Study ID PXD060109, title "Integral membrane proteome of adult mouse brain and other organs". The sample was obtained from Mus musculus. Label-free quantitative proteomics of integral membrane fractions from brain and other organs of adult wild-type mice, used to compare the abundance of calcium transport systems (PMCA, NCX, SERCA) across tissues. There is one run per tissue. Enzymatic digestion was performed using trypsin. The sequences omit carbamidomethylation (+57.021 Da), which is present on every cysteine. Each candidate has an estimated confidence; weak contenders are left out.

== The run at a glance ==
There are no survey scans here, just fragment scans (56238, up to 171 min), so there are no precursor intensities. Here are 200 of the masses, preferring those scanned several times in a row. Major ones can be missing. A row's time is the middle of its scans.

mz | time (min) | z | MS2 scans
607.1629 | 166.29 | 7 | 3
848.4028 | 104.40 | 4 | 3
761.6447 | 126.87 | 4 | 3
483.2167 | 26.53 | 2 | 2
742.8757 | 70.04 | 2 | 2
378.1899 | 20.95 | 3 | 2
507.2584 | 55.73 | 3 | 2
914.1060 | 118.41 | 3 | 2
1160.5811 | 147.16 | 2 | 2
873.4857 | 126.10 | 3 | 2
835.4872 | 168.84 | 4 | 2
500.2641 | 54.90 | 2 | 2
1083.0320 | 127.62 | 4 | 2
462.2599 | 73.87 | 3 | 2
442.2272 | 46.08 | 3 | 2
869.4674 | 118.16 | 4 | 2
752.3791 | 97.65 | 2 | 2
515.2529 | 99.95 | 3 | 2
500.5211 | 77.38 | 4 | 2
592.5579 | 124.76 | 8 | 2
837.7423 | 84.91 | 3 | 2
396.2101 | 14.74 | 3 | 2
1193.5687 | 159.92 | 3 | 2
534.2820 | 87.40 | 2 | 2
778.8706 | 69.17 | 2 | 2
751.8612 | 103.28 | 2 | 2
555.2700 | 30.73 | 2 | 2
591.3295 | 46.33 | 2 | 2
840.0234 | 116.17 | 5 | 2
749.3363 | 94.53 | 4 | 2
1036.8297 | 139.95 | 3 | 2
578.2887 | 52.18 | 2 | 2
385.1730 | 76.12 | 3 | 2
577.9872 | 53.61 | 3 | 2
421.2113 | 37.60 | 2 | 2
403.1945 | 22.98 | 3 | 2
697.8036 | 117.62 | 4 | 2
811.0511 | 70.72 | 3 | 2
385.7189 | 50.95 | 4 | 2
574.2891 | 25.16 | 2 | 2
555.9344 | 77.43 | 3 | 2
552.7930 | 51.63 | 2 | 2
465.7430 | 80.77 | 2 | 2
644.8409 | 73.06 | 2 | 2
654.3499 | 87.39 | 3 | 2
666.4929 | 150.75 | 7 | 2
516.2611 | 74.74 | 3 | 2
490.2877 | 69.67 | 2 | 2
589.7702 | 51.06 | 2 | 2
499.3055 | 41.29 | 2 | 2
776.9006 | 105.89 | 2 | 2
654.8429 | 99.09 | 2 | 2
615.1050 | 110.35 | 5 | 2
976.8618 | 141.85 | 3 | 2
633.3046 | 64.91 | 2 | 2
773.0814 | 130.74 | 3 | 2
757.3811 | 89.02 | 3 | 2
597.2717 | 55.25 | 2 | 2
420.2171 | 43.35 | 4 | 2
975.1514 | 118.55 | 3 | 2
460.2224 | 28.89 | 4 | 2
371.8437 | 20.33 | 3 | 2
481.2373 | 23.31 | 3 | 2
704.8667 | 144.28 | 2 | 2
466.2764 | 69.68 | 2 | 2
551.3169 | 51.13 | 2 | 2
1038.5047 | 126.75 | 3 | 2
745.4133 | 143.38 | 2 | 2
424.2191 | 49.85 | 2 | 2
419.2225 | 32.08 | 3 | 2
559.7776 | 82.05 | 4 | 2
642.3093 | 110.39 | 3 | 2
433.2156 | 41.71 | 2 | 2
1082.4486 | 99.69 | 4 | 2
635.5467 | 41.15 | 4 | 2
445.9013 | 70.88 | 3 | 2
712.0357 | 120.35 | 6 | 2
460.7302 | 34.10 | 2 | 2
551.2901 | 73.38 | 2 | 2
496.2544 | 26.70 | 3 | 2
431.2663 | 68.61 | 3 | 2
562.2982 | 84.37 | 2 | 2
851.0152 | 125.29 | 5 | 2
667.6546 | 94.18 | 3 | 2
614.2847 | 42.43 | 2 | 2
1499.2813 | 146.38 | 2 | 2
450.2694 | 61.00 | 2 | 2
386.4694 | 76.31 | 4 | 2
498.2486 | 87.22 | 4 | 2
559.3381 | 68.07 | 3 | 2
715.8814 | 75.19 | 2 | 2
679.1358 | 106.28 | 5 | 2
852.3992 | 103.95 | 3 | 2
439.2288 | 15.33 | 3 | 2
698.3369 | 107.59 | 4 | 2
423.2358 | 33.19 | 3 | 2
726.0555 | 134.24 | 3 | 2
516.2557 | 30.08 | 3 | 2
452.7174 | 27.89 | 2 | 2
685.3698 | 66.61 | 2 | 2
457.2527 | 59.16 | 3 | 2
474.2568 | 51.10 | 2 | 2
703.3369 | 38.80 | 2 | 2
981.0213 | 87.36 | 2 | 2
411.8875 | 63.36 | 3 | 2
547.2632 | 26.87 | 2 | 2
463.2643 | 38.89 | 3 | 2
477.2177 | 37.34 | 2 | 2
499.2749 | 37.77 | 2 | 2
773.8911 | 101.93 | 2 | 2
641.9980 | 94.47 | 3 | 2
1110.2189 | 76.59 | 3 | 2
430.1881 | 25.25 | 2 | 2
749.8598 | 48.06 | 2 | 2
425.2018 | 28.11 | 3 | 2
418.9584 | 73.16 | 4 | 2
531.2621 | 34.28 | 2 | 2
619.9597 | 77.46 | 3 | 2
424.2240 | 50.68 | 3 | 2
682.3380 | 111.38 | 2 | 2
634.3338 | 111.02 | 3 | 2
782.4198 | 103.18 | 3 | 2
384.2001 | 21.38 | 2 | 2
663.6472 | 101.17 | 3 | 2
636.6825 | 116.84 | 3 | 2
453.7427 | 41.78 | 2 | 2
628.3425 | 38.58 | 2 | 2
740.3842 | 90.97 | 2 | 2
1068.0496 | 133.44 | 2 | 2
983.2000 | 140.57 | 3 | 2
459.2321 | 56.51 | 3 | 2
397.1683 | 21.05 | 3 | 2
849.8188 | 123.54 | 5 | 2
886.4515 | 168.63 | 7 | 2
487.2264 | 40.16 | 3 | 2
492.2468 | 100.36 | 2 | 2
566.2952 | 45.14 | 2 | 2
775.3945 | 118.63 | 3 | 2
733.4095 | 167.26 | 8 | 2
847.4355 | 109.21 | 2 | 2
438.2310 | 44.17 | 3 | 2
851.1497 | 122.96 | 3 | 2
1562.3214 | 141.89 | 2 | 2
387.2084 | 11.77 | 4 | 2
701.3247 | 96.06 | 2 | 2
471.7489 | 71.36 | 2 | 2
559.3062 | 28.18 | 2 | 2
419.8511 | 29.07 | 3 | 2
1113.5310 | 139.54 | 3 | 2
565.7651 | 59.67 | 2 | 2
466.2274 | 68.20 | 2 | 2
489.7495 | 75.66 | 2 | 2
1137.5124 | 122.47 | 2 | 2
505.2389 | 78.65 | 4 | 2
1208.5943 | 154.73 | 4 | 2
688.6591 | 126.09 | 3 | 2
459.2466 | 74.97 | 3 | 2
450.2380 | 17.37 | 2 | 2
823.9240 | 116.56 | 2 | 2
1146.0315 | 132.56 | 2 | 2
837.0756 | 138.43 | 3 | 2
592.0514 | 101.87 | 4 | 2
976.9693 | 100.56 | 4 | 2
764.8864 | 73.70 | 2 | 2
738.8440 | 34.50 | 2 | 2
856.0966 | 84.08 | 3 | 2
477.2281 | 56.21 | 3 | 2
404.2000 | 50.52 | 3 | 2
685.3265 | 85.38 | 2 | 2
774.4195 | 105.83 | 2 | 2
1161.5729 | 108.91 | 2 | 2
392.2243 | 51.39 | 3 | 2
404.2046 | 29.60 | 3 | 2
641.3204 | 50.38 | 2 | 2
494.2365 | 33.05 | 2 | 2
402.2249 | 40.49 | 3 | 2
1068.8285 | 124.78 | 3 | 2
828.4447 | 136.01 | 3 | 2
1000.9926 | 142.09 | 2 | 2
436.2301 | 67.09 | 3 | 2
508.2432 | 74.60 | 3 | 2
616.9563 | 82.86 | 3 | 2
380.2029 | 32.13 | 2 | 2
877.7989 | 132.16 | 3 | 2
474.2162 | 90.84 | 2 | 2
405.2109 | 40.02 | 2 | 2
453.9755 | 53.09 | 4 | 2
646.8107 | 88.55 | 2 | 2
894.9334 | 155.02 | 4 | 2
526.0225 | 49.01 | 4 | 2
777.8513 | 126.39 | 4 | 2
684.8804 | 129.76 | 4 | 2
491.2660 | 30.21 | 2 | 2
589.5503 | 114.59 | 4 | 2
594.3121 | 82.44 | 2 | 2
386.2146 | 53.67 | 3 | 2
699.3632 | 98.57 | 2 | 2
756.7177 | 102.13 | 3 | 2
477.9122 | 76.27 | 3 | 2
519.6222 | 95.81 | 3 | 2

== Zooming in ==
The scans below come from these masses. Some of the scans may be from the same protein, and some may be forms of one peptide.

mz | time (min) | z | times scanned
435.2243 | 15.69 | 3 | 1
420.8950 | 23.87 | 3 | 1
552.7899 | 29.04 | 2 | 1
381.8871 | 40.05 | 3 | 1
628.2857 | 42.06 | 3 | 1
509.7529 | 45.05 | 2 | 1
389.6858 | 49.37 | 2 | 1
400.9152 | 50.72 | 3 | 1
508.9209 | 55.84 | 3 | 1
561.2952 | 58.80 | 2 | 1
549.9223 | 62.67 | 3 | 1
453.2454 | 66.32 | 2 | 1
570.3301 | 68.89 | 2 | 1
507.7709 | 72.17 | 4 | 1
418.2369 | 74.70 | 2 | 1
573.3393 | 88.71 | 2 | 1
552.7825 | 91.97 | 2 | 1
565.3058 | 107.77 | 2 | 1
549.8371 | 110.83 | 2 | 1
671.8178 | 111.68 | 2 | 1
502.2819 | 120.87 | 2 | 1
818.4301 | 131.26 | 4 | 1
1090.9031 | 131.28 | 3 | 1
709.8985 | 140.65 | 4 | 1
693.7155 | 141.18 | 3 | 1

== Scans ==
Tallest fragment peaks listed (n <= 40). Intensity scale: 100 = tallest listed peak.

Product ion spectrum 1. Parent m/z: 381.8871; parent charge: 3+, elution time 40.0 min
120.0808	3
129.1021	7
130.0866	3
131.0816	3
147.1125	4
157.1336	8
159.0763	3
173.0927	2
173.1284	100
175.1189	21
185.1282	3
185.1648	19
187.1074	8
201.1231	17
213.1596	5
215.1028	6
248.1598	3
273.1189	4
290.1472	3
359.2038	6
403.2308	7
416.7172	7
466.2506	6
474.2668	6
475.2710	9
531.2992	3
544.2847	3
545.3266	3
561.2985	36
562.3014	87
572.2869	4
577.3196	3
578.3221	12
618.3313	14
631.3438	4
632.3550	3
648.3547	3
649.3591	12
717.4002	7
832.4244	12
Labelled peaks:
  147.11 y1
  531.30 y4
  618.33 y5
  717.40 y6
  359.20 y6^2
  832.42 y7
  416.72 y7^2
  466.25 y8^2
  213.16 b2
  129.10 y1-H2O
  130.09 y1-NH3
  185.16 a2
Peptide candidates:
- VLVDVSNNRK (very strong)
Protein: Metalloreductase STEAP4 (Steap4, Q923B6)

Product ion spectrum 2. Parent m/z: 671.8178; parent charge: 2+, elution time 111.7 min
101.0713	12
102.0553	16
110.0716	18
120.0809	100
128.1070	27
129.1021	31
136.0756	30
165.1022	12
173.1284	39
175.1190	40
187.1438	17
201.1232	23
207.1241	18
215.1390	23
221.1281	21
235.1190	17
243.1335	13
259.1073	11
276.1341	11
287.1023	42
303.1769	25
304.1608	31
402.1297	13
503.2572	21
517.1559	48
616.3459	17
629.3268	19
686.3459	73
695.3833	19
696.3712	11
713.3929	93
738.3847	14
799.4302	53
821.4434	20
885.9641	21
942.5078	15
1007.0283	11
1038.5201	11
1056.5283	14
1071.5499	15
Labelled peaks: none made
Peptide candidates: unknown

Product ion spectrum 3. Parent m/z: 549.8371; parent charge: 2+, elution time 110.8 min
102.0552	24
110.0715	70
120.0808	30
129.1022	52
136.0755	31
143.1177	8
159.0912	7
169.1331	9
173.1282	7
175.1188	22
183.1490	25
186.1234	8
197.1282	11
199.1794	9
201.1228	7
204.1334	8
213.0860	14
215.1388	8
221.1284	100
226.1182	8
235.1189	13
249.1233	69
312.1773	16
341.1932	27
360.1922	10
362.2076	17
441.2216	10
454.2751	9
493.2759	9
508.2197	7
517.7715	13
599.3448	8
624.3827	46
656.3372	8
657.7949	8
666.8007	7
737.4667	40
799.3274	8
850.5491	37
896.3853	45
Labelled peaks:
  204.13 y2
  341.19 y3
  454.28 y4
  624.38 y6
  737.47 y7
  850.55 y8
  249.12 b2
  362.21 b3
  129.10 y1-H2O
  186.12 y2-H2O
  221.13 a2
  110.07 H immonium
  120.08 F immonium
Peptide candidates:
- TFLLGLLHGK (very strong)
Protein: Sodium channel protein type 4 subunit alpha (Scn4a, Q9ER60)

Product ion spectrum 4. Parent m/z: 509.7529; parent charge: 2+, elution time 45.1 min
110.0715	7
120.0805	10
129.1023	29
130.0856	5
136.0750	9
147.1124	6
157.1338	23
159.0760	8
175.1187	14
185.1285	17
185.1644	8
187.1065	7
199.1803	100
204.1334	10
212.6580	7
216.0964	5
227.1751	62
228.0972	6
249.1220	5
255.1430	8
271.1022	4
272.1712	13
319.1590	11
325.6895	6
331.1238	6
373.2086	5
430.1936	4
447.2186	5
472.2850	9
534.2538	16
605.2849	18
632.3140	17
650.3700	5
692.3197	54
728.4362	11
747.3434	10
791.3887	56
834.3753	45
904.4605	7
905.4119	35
Labelled peaks:
  175.12 y1
  272.17 y2
  472.29 y4
  632.31 y5
  834.38 y7
  905.41 y8
  185.13 b2
  255.14 y2-NH3
  157.13 a2
Peptide candidates:
- IASDCSLPR (very strong)
Protein: Sodium channel protein type 4 subunit alpha (Scn4a, Q9ER60)

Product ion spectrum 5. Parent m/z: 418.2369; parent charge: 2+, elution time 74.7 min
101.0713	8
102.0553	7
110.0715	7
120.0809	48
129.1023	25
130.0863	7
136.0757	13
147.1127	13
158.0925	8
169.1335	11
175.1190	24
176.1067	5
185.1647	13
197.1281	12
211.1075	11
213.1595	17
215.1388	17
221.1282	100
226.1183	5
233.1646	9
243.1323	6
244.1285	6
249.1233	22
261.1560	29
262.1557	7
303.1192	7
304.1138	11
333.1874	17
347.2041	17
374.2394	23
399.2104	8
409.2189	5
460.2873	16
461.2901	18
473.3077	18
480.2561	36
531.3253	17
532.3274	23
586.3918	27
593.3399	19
Labelled peaks:
  175.12 y1
  333.19 y3
  480.26 y4
  593.34 y5
  243.13 b2
  158.09 y1-NH3
  102.06 a1
  215.14 a2
  120.08 F immonium
Peptide candidates:
- ELIFSAR (moderate)
- ELIFTGR (very weak)
Protein: Methylglutaconyl-CoA hydratase, mitochondrial (Auh, Q9JLZ3), if the peptide is right

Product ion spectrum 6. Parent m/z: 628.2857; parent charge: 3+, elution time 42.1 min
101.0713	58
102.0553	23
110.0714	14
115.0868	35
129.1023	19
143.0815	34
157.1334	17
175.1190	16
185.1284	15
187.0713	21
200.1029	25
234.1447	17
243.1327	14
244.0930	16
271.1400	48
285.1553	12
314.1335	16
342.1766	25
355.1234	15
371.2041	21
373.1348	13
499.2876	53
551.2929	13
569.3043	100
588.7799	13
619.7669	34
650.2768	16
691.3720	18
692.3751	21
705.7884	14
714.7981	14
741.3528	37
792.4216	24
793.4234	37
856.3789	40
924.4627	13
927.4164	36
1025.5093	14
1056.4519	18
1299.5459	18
Labelled peaks:
  234.14 y2
  371.20 y3
  569.30 y5
  285.16 y5^2
  741.35 y7
  856.38 y8
  927.42 y9
  1056.45 y10
  1299.55 y13
  650.28 y13^2
  714.80 y14^2
  143.08 b2
  271.14 b3
  342.18 b4
  129.10 y1-H2O
  551.29 y5-H2O
  705.79 y14-H2O^2
  115.09 a2
  157.13 AL-CO internal
  185.13 AL internal
  187.07 EG internal
  200.10 AQ internal
  243.13 LE internal
  244.09 EGG internal
  314.13 DPT internal
  373.13 EGGE internal
  101.07 Q immonium
  102.06 E immonium
  110.07 H immonium
Peptide candidates:
- AAQALEGGEEADGDPTHSK (very strong)
Protein: Sodium channel protein type 4 subunit alpha (Scn4a, Q9ER60)

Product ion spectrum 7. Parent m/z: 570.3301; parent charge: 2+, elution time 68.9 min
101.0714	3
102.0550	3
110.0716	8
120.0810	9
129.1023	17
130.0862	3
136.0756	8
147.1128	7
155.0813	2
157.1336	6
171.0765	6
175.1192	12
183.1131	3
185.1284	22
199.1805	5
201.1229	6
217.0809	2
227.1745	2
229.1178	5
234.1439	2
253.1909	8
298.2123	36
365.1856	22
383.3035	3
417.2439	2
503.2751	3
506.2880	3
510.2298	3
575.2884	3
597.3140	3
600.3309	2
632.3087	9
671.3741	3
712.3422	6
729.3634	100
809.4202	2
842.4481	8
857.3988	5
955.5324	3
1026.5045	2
Labelled peaks:
  175.12 y1
  575.29 y6
  632.31 y7
  729.36 y8
  365.19 y8^2
  842.45 y9
  955.53 y10
  185.13 b2
  298.21 b3
  712.34 y8-NH3
  157.13 a2
  155.08 PG internal
  199.18 II-CO internal
  227.17 II internal
  101.07 Q immonium
Peptide candidates:
- LAIIPGGGGTQR (very strong)
Protein: Methylglutaconyl-CoA hydratase, mitochondrial (Auh, Q9JLZ3)

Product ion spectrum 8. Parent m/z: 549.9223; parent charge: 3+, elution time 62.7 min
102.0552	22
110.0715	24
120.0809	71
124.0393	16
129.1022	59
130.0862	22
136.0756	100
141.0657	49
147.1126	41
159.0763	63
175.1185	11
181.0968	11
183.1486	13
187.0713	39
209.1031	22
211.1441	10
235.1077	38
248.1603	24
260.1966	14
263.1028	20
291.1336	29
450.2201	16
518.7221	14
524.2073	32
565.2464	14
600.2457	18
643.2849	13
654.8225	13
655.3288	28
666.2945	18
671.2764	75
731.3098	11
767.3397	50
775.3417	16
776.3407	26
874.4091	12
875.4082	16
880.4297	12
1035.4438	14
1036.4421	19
Labelled peaks:
  147.11 y1
  450.22 y4
  565.25 y5
  666.29 y6
  767.34 y7
  880.43 y8
  209.10 b2
  524.21 b5
  671.28 b6
  643.28 b12^2
  129.10 y1-H2O
  130.09 y1-NH3
  102.06 E immonium
  110.07 H immonium
  120.08 F immonium
Peptide candidates:
- AHADEFPLTTDSSEK (very strong)
Protein: Metalloreductase STEAP4 (Steap4, Q923B6)

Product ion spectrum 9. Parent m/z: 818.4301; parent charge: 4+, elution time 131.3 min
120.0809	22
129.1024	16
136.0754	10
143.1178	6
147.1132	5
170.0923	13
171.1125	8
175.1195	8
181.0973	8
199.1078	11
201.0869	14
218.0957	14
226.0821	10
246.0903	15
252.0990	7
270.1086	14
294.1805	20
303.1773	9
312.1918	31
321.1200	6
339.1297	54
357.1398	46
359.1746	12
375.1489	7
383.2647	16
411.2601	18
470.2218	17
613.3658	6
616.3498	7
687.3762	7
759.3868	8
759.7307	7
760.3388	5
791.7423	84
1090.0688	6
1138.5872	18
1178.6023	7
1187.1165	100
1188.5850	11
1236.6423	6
Labelled peaks:
  175.12 y1
  303.18 y2
  616.35 y5
  687.38 y6
  1090.07 y19^2
  1138.59 y20^2
  759.39 y20^3
  1187.12 y21^2
  791.74 y21^3
  1236.64 y22^2
  201.09 b2
  375.15 b4
  1178.60 y21-NH3^2
  270.11 b3-H2O
  357.14 b4-H2O
  470.22 b5-H2O
  171.11 PT-CO internal
  181.10 PT-H2O internal
  199.11 PT internal
  294.18 VPP internal
  312.19 LPT internal
  411.26 PTLV internal
  120.08 F immonium
Peptide candidates:
- [Acetyl]-ASSSLPTLVPPGPHCLRPFTPESLAAIEQR (strong)
Protein: Sodium channel protein type 4 subunit alpha (Scn4a, Q9ER60)

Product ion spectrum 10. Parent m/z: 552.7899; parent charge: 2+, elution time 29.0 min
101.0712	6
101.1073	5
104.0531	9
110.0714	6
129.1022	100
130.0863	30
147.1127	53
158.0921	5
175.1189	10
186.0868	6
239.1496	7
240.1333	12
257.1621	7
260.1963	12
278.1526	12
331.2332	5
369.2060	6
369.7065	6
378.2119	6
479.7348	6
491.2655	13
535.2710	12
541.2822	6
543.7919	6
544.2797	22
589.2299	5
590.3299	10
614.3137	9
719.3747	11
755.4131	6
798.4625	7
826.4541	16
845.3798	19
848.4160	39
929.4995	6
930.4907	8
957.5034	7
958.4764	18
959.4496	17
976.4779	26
Labelled peaks:
  147.11 y1
  260.20 y2
  331.23 y3
  491.27 y4
  590.33 y5
  719.37 y6
  848.42 y7
  976.48 y8
  257.16 b2
  614.31 b5
  845.38 b7
  479.73 b8^2
  129.10 y1-H2O
  130.09 y1-NH3
  959.45 y8-NH3
  239.15 b2-H2O
  240.13 b2-NH3
  101.11 a1
  544.28 precursor-NH3^2
  101.07 Q immonium
Peptide candidates:
- KQEEVCAIK (very strong)
Protein: Sodium channel protein type 4 subunit alpha (Scn4a, Q9ER60)

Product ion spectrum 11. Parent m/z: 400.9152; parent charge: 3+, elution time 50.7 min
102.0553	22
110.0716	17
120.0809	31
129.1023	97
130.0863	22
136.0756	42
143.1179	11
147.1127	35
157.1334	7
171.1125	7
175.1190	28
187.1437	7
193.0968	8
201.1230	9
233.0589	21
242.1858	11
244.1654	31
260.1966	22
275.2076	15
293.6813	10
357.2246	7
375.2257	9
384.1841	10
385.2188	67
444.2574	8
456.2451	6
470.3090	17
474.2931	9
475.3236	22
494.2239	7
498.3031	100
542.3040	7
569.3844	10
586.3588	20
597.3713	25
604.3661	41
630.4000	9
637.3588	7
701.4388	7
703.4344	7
Labelled peaks:
  147.11 y1
  275.21 y2
  475.32 y4
  604.37 y5
  703.43 y6
  385.22 b3
  498.30 b4
  597.37 b5
  129.10 y1-H2O
  130.09 y1-NH3
  586.36 y5-H2O
  293.68 y5-H2O^2
  120.08 b2-NH3^2
  357.22 a3
  470.31 a4
  201.12 SL internal
  242.19 LK internal
  102.06 E immonium
Peptide candidates:
- RVELVESLKK (very strong)
Protein: Lipid droplet-regulating VLDL assembly factor AUP1 (Aup1, P70295)

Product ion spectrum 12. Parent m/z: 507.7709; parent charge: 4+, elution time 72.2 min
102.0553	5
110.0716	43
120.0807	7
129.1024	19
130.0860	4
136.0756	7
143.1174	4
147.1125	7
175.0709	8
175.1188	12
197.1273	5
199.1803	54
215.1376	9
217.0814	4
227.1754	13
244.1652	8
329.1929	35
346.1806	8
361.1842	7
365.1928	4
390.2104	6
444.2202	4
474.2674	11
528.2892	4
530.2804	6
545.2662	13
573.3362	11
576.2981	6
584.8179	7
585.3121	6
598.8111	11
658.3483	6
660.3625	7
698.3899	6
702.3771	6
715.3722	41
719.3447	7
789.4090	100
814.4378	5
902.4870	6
Labelled peaks:
  175.12 y1
  329.19 y3
  444.22 y4
  545.27 y5
  658.35 y6
  715.37 y7
  814.44 y8
  719.34 b6-H2O
  530.28 b9-H2O^2
  598.81 b10-H2O^2
  102.06 a1
  215.14 a2
  365.19 NHI internal
  110.07 H immonium
Peptide candidates:
- ELKDNHILNHVGLTDGPR (strong)
Protein: Sodium channel protein type 4 subunit alpha (Scn4a, Q9ER60)

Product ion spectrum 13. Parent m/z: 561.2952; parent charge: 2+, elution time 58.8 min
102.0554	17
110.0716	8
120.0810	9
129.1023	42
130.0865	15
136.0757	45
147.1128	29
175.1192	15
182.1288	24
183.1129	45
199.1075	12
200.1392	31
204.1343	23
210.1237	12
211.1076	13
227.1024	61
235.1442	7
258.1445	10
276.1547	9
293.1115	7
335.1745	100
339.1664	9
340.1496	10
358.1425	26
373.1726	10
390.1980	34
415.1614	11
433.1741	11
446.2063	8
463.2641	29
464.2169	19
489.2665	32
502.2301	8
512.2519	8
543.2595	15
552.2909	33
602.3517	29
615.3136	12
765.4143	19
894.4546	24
Labelled peaks:
  147.11 y1
  276.15 y2
  390.20 y3
  489.27 y4
  602.35 y5
  765.41 y6
  894.45 y7
  129.10 y1-H2O
  130.09 y1-NH3
  258.14 y2-H2O
  373.17 y3-NH3
  210.12 b2-H2O
  211.11 b2-NH3
  339.17 b3-H2O
  340.15 b3-NH3
  502.23 b4-H2O
  615.31 b5-H2O
  200.14 a2
  552.29 precursor-H2O^2
  293.11 EY internal
  102.06 E immonium
  136.08 Y immonium
Peptide candidates:
- QVEYLVNEK (very strong)
Protein: Aspartate aminotransferase, cytoplasmic (Got1, P05201)

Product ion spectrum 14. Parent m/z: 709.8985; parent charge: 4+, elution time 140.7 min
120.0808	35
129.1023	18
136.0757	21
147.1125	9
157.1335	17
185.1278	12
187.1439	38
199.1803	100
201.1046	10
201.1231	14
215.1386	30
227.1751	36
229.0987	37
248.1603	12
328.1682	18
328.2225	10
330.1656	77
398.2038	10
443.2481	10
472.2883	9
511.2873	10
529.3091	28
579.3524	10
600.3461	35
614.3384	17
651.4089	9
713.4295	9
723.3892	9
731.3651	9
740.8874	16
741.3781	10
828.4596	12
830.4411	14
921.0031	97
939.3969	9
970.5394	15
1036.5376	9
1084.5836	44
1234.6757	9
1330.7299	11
Labelled peaks:
  147.11 y1
  248.16 y2
  579.35 y5
  1330.73 y11
  921.00 y16^2
  614.34 y16^3
  970.54 y17^2
  1084.58 y19^2
  723.39 y19^3
  227.18 b2
  328.22 b3
  129.10 y1-H2O
  651.41 b6-H2O
  199.18 a2
  157.13 AL-CO internal
  185.13 AL internal
  187.14 IT-CO internal
  201.10 PM-CO internal
  215.14 IT internal
  229.10 PM internal
  328.17 PMV internal
  330.17 TLD internal
  398.20 PGDK internal
  443.25 ITLD internal
  511.29 PGDKI internal
  120.08 F immonium
Peptide candidates:
- LITLDLPMVPGDKIHCLDILFALTK (strong)
Protein: Sodium channel protein type 4 subunit alpha (Scn4a, Q9ER60)

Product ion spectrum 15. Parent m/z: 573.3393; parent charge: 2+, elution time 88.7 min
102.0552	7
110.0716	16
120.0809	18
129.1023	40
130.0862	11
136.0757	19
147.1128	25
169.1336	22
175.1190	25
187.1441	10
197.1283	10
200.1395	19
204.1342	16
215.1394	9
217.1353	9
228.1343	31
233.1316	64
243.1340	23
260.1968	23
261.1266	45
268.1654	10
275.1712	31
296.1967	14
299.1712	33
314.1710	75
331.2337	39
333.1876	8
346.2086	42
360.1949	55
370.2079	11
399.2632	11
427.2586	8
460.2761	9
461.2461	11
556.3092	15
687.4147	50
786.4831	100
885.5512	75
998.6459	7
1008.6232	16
Labelled peaks:
  175.12 y1
  333.19 y3
  461.25 y4
  687.41 y6
  786.48 y7
  885.55 y8
  261.13 b2
  360.19 b3
  197.13 b2-CH4SO
  296.20 b3-CH4SO
  233.13 a2
  299.17 LQG internal
Peptide candidates:
- M[Oxidation]LVVLLQGTR (very strong)
Protein: Annexin A6 (Anxa6, P14824)

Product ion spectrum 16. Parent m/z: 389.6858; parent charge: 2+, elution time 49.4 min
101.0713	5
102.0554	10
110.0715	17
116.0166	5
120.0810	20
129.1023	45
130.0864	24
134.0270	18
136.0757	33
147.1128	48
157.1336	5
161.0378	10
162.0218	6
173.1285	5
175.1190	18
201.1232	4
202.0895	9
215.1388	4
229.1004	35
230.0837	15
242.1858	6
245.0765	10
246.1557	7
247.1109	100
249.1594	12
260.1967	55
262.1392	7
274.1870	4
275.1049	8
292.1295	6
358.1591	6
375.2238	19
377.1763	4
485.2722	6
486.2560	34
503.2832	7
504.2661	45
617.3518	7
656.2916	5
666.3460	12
Labelled peaks: none made
Peptide candidates: unassigned

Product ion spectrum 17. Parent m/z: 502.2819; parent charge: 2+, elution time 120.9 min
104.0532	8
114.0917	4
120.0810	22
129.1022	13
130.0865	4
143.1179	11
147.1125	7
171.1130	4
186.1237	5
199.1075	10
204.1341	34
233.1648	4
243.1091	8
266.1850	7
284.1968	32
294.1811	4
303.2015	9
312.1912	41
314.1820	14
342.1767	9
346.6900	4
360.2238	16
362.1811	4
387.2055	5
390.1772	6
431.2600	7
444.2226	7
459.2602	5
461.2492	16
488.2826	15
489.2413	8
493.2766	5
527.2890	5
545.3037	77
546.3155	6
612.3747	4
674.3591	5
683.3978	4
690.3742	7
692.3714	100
Labelled peaks:
  147.11 y1
  204.13 y2
  303.20 y3
  360.22 y4
  488.28 y6
  545.30 y7
  459.26 b4
  129.10 y1-H2O
  130.09 y1-NH3
  186.12 y2-H2O
  493.28 precursor-H2O^2
  243.11 GAGG internal
  104.05 M immonium
Peptide candidates:
- VVM[Oxidation]LGAGGVGK (moderate)
Protein: GTP-binding protein Rit2 (Rit2, P70425), if the peptide is right

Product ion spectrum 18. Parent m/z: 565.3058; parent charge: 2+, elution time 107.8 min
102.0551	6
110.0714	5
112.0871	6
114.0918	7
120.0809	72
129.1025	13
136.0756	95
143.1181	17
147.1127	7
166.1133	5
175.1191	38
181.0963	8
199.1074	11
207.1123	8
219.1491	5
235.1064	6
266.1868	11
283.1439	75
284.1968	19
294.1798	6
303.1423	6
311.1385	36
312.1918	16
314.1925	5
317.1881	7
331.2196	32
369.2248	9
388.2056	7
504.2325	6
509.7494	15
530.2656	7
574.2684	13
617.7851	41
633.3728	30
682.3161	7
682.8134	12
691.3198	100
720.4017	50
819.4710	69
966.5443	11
Labelled peaks:
  175.12 y1
  633.37 y5
  317.19 y5^2
  720.40 y6
  819.47 y7
  966.54 y8
  311.14 b2
  283.14 a2
  181.10 PT-H2O internal
  199.11 PT internal
  294.18 PTL-H2O internal
  312.19 PTL internal
  112.09 R-NH3 immonium
  120.08 F immonium
  136.08 Y immonium
Peptide candidates:
- YFVSPTLFR (very strong)
Protein: Sodium channel protein type 4 subunit alpha (Scn4a, Q9ER60) (or a close relative)

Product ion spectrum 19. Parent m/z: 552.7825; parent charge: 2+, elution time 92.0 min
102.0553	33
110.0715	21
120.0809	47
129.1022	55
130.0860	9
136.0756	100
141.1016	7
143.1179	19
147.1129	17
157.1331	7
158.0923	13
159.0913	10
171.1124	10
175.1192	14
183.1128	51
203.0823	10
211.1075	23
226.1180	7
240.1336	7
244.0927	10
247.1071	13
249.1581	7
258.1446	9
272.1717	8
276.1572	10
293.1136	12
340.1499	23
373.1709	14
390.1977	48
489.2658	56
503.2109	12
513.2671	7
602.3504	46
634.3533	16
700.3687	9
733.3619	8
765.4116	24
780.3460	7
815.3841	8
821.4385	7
Against scan 13, the neutral mass is about 17.03 Da lighter. Shared peaks include scan 13's y1, y2, y3, y4, y5 and y6.
Labelled peaks:
  147.11 y1
  276.16 y2
  390.20 y3
  489.27 y4
  602.35 y5
  765.41 y6
  211.11 b2
  340.15 b3
  503.21 b4
  129.10 y1-H2O
  130.09 y1-NH3
  258.14 y2-H2O
  373.17 y3-NH3
  183.11 a2
  244.09 NE internal
  293.11 EY internal
  102.06 E immonium
  136.08 Y immonium
Peptide candidates:
- [Gln->pyro-Glu]-QVEYLVNEK (very strong)
Protein: Aspartate aminotransferase, cytoplasmic (Got1, P05201)

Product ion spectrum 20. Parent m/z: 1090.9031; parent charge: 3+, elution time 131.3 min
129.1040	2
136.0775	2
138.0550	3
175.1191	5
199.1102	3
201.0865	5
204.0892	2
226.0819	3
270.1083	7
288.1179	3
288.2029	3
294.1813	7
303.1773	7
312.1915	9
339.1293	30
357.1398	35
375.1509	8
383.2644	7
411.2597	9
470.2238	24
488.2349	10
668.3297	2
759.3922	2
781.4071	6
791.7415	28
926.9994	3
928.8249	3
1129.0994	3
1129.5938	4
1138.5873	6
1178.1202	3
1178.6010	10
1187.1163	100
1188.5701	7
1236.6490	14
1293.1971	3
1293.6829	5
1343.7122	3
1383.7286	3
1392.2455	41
Same neutral mass as scan 9, at another charge and at about the same time. The peaks in common include that scan's b2, b4, y1, y2, y20^2, y21^2 and y22^2.
Labelled peaks:
  175.12 y1
  303.18 y2
  1138.59 y20^2
  1187.12 y21^2
  1236.65 y22^2
  1293.20 y23^2
  1343.71 y24^2
  1392.25 y25^2
  201.09 b2
  288.12 b3
  375.15 b4
  488.23 b5
  1383.73 b14
  1129.59 y20-H2O^2
  1178.12 y21-H2O^2
  1178.60 y21-NH3^2
  270.11 b3-H2O
  357.14 b4-H2O
  470.22 b5-H2O
  668.33 b7-H2O
  781.41 b8-H2O
  294.18 VPP internal
  312.19 LPT internal
  411.26 PTLV internal
Peptide candidates:
- [Acetyl]-ASSSLPTLVPPGPHCLRPFTPESLAAIEQR (strong)
Protein: Sodium channel protein type 4 subunit alpha (Scn4a, Q9ER60)

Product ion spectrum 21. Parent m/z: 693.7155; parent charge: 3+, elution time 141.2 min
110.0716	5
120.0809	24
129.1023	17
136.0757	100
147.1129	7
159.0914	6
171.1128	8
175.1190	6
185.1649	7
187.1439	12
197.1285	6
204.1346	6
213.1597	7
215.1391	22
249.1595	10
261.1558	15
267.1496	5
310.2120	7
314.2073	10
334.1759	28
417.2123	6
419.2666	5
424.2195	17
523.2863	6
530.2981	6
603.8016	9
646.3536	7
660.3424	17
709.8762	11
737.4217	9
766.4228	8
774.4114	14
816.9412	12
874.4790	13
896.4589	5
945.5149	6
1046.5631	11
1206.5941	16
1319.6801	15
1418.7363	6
Labelled peaks:
  147.11 y1
  204.13 y2
  261.16 y3
  424.22 y4
  523.29 y5
  737.42 y7
  874.48 y8
  945.51 y9
  1046.56 y10
  1206.59 y11
  603.80 y11^2
  1319.68 y12
  660.34 y12^2
  1418.74 y13
  709.88 y13^2
  766.42 y14^2
  816.94 y15^2
  171.11 b2
  334.18 b3
  129.10 y1-H2O
  530.30 b5-H2O
  185.16 LV-CO internal
  187.14 LT-CO internal
  197.13 LT-H2O internal
  213.16 LV internal
  215.14 LT internal
  314.21 TLV internal
  110.07 H immonium
  136.08 Y immonium
Peptide candidates:
- LGYLTLVLCTAHTLVYGGK (very strong)
Protein: Metalloreductase STEAP4 (Steap4, Q923B6)

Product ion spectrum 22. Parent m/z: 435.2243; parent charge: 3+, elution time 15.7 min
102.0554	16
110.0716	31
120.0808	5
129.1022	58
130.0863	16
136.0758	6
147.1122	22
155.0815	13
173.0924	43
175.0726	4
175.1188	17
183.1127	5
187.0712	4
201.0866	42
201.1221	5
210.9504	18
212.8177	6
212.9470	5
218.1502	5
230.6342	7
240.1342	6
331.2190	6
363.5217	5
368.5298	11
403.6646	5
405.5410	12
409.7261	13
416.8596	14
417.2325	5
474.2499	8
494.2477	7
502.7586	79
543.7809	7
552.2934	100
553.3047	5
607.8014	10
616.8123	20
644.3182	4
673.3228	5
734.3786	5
Labelled peaks:
  175.12 y1
  331.22 y2
  230.63 y3^2
  409.73 y6^2
  474.25 y7^2
  502.76 y8^2
  552.29 y9^2
  368.53 y9^3
  616.81 y10^2
  201.09 b2
  673.32 y5-NH3
  494.25 y8-NH3^2
  543.78 y9-NH3^2
  173.09 a2
  187.07 GE internal
  102.06 E immonium
Peptide candidates:
- AEVGEKTEERR (very strong)
Protein: Lamina-associated polypeptide 2, isoforms beta/delta/epsilon/gamma (Tmpo, Q61029)

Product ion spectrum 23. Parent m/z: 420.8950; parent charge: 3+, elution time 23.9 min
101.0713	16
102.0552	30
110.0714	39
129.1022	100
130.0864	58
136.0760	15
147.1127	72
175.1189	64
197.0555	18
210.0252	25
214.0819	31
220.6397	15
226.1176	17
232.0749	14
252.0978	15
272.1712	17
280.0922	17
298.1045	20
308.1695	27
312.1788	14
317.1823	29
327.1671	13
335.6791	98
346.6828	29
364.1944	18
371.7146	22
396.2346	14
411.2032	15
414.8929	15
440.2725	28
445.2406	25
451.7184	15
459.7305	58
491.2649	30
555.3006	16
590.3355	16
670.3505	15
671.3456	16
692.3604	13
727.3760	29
Against scan 10, this peptide measures about 156.10 Da heavier. Shared peaks include scan 10's y1, y4 and y5.
Labelled peaks:
  147.11 y1
  491.26 y4
  590.34 y5
  671.35 b5
  129.10 y1-H2O
  130.09 y1-NH3
  396.23 b3-NH3
  327.17 b5-H2O^2
  414.89 precursor-H2O^3
  101.07 Q immonium
  102.06 E immonium
Peptide candidates:
- RKQEEVCAIK (strong)
Protein: Sodium channel protein type 4 subunit alpha (Scn4a, Q9ER60)

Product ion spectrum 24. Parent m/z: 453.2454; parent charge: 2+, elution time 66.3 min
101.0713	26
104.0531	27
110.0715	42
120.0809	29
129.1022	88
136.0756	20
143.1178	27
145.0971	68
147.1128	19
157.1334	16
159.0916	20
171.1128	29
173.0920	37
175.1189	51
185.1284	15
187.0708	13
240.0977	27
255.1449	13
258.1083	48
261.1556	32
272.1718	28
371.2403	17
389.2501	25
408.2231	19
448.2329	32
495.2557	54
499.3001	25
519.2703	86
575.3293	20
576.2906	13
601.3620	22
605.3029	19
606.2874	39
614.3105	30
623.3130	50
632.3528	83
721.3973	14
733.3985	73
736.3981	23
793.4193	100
Labelled peaks:
  175.12 y1
  389.25 y3
  575.33 y4
  632.35 y5
  733.40 y6
  173.09 b2
  371.24 y3-H2O
  145.10 a2
  159.09 W immonium
Peptide candidates:
- TATGWLTR (very strong)
Protein: SAYSvFN domain-containing protein 1 (Saysd1, Q8K190)
Another precursor seems to contribute: LGIQSFNK (2+, m/z 453.76): y1 147.11, b2 171.11, y2 261.16, y3 408.22, y4 495.26, y5 623.31, y6 736.40, y7 793.42

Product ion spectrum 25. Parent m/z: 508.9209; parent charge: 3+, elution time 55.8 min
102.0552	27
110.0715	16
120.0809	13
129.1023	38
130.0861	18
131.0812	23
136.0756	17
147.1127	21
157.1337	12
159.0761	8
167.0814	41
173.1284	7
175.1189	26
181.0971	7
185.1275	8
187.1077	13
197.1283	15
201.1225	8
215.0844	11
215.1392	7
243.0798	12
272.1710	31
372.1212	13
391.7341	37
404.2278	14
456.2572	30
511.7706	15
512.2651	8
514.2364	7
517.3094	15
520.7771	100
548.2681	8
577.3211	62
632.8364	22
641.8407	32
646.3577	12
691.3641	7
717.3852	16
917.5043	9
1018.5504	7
Labelled peaks:
  175.12 y1
  272.17 y2
  391.73 y6^2
  456.26 y7^2
  520.78 y8^2
  577.32 y9^2
  641.84 y10^2
  243.08 b2
  372.12 b3
  511.77 y8-H2O^2
  512.27 y8-NH3^2
  632.84 y10-H2O^2
  215.08 a2
  102.06 E immonium
Peptide candidates:
- [Gln->pyro-Glu]-QMEIEEPERKPR (very strong)
Protein: Sodium channel protein type 4 subunit alpha (Scn4a, Q9ER60)
Another precursor seems to contribute: LAQGHTTVAELTQR (3+, m/z 508.94): b2 185.13, y3 404.23, y4 517.31, y6 717.39, y8 917.50, y9 1018.55

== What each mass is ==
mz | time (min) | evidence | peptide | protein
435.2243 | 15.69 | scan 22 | AEVGEKTEERR | Tmpo
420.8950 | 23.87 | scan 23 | RKQEEVCAIK | Scn4a
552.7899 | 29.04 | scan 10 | KQEEVCAIK | Scn4a
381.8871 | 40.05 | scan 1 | VLVDVSNNRK | Steap4
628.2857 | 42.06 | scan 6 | AAQALEGGEEADGDPTHSK | Scn4a
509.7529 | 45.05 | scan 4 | IASDCSLPR | Scn4a
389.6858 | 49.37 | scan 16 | unknown | -
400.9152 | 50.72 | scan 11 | RVELVESLKK | Aup1
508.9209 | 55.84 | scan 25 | [Gln->pyro-Glu]-QMEIEEPERKPR | Scn4a
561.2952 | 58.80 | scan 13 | QVEYLVNEK | Got1
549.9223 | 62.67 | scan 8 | AHADEFPLTTDSSEK | Steap4
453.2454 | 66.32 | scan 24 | TATGWLTR | Saysd1
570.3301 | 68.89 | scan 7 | LAIIPGGGGTQR | Auh
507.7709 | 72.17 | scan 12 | ELKDNHILNHVGLTDGPR | Scn4a
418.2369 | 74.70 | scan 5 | ELIFSAR (uncertain) | Auh, if the peptide is right
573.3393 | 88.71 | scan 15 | M[Oxidation]LVVLLQGTR | Anxa6
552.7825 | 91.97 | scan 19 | [Gln->pyro-Glu]-QVEYLVNEK | Got1
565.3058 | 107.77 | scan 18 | YFVSPTLFR | Scn4a (or a close relative)
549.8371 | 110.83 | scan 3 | TFLLGLLHGK | Scn4a
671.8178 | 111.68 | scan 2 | unknown | -
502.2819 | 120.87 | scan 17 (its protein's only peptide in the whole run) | VVM[Oxidation]LGAGGVGK (uncertain) | Rit2, if the peptide is right (rests on one peptide)
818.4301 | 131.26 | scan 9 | [Acetyl]-ASSSLPTLVPPGPHCLRPFTPESLAAIEQR | Scn4a
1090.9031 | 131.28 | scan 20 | [Acetyl]-ASSSLPTLVPPGPHCLRPFTPESLAAIEQR | Scn4a
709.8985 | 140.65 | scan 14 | LITLDLPMVPGDKIHCLDILFALTK | Scn4a
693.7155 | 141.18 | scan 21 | LGYLTLVLCTAHTLVYGGK | Steap4

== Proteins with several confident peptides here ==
- Scans 1, 8 and 21: 3 peptides of Metalloreductase STEAP4 (Steap4, Q923B6). These scans cover residues 4-18, 100-109 and 386-404 of its 470 residues.
- Scans 3, 4, 6, 9, 10, 12, 14, 18, 20, 23 and 25: 10 peptides of Sodium channel protein type 4 subunit alpha (Scn4a, Q9ER60). These scans cover residues 2-31, 44-55, 481-499, 727-735, 832-841, 881-898, 1434-1442, 1655-1679 and 1718-1727 of its 1841 residues. 1 of the peptides could also come from a close relative.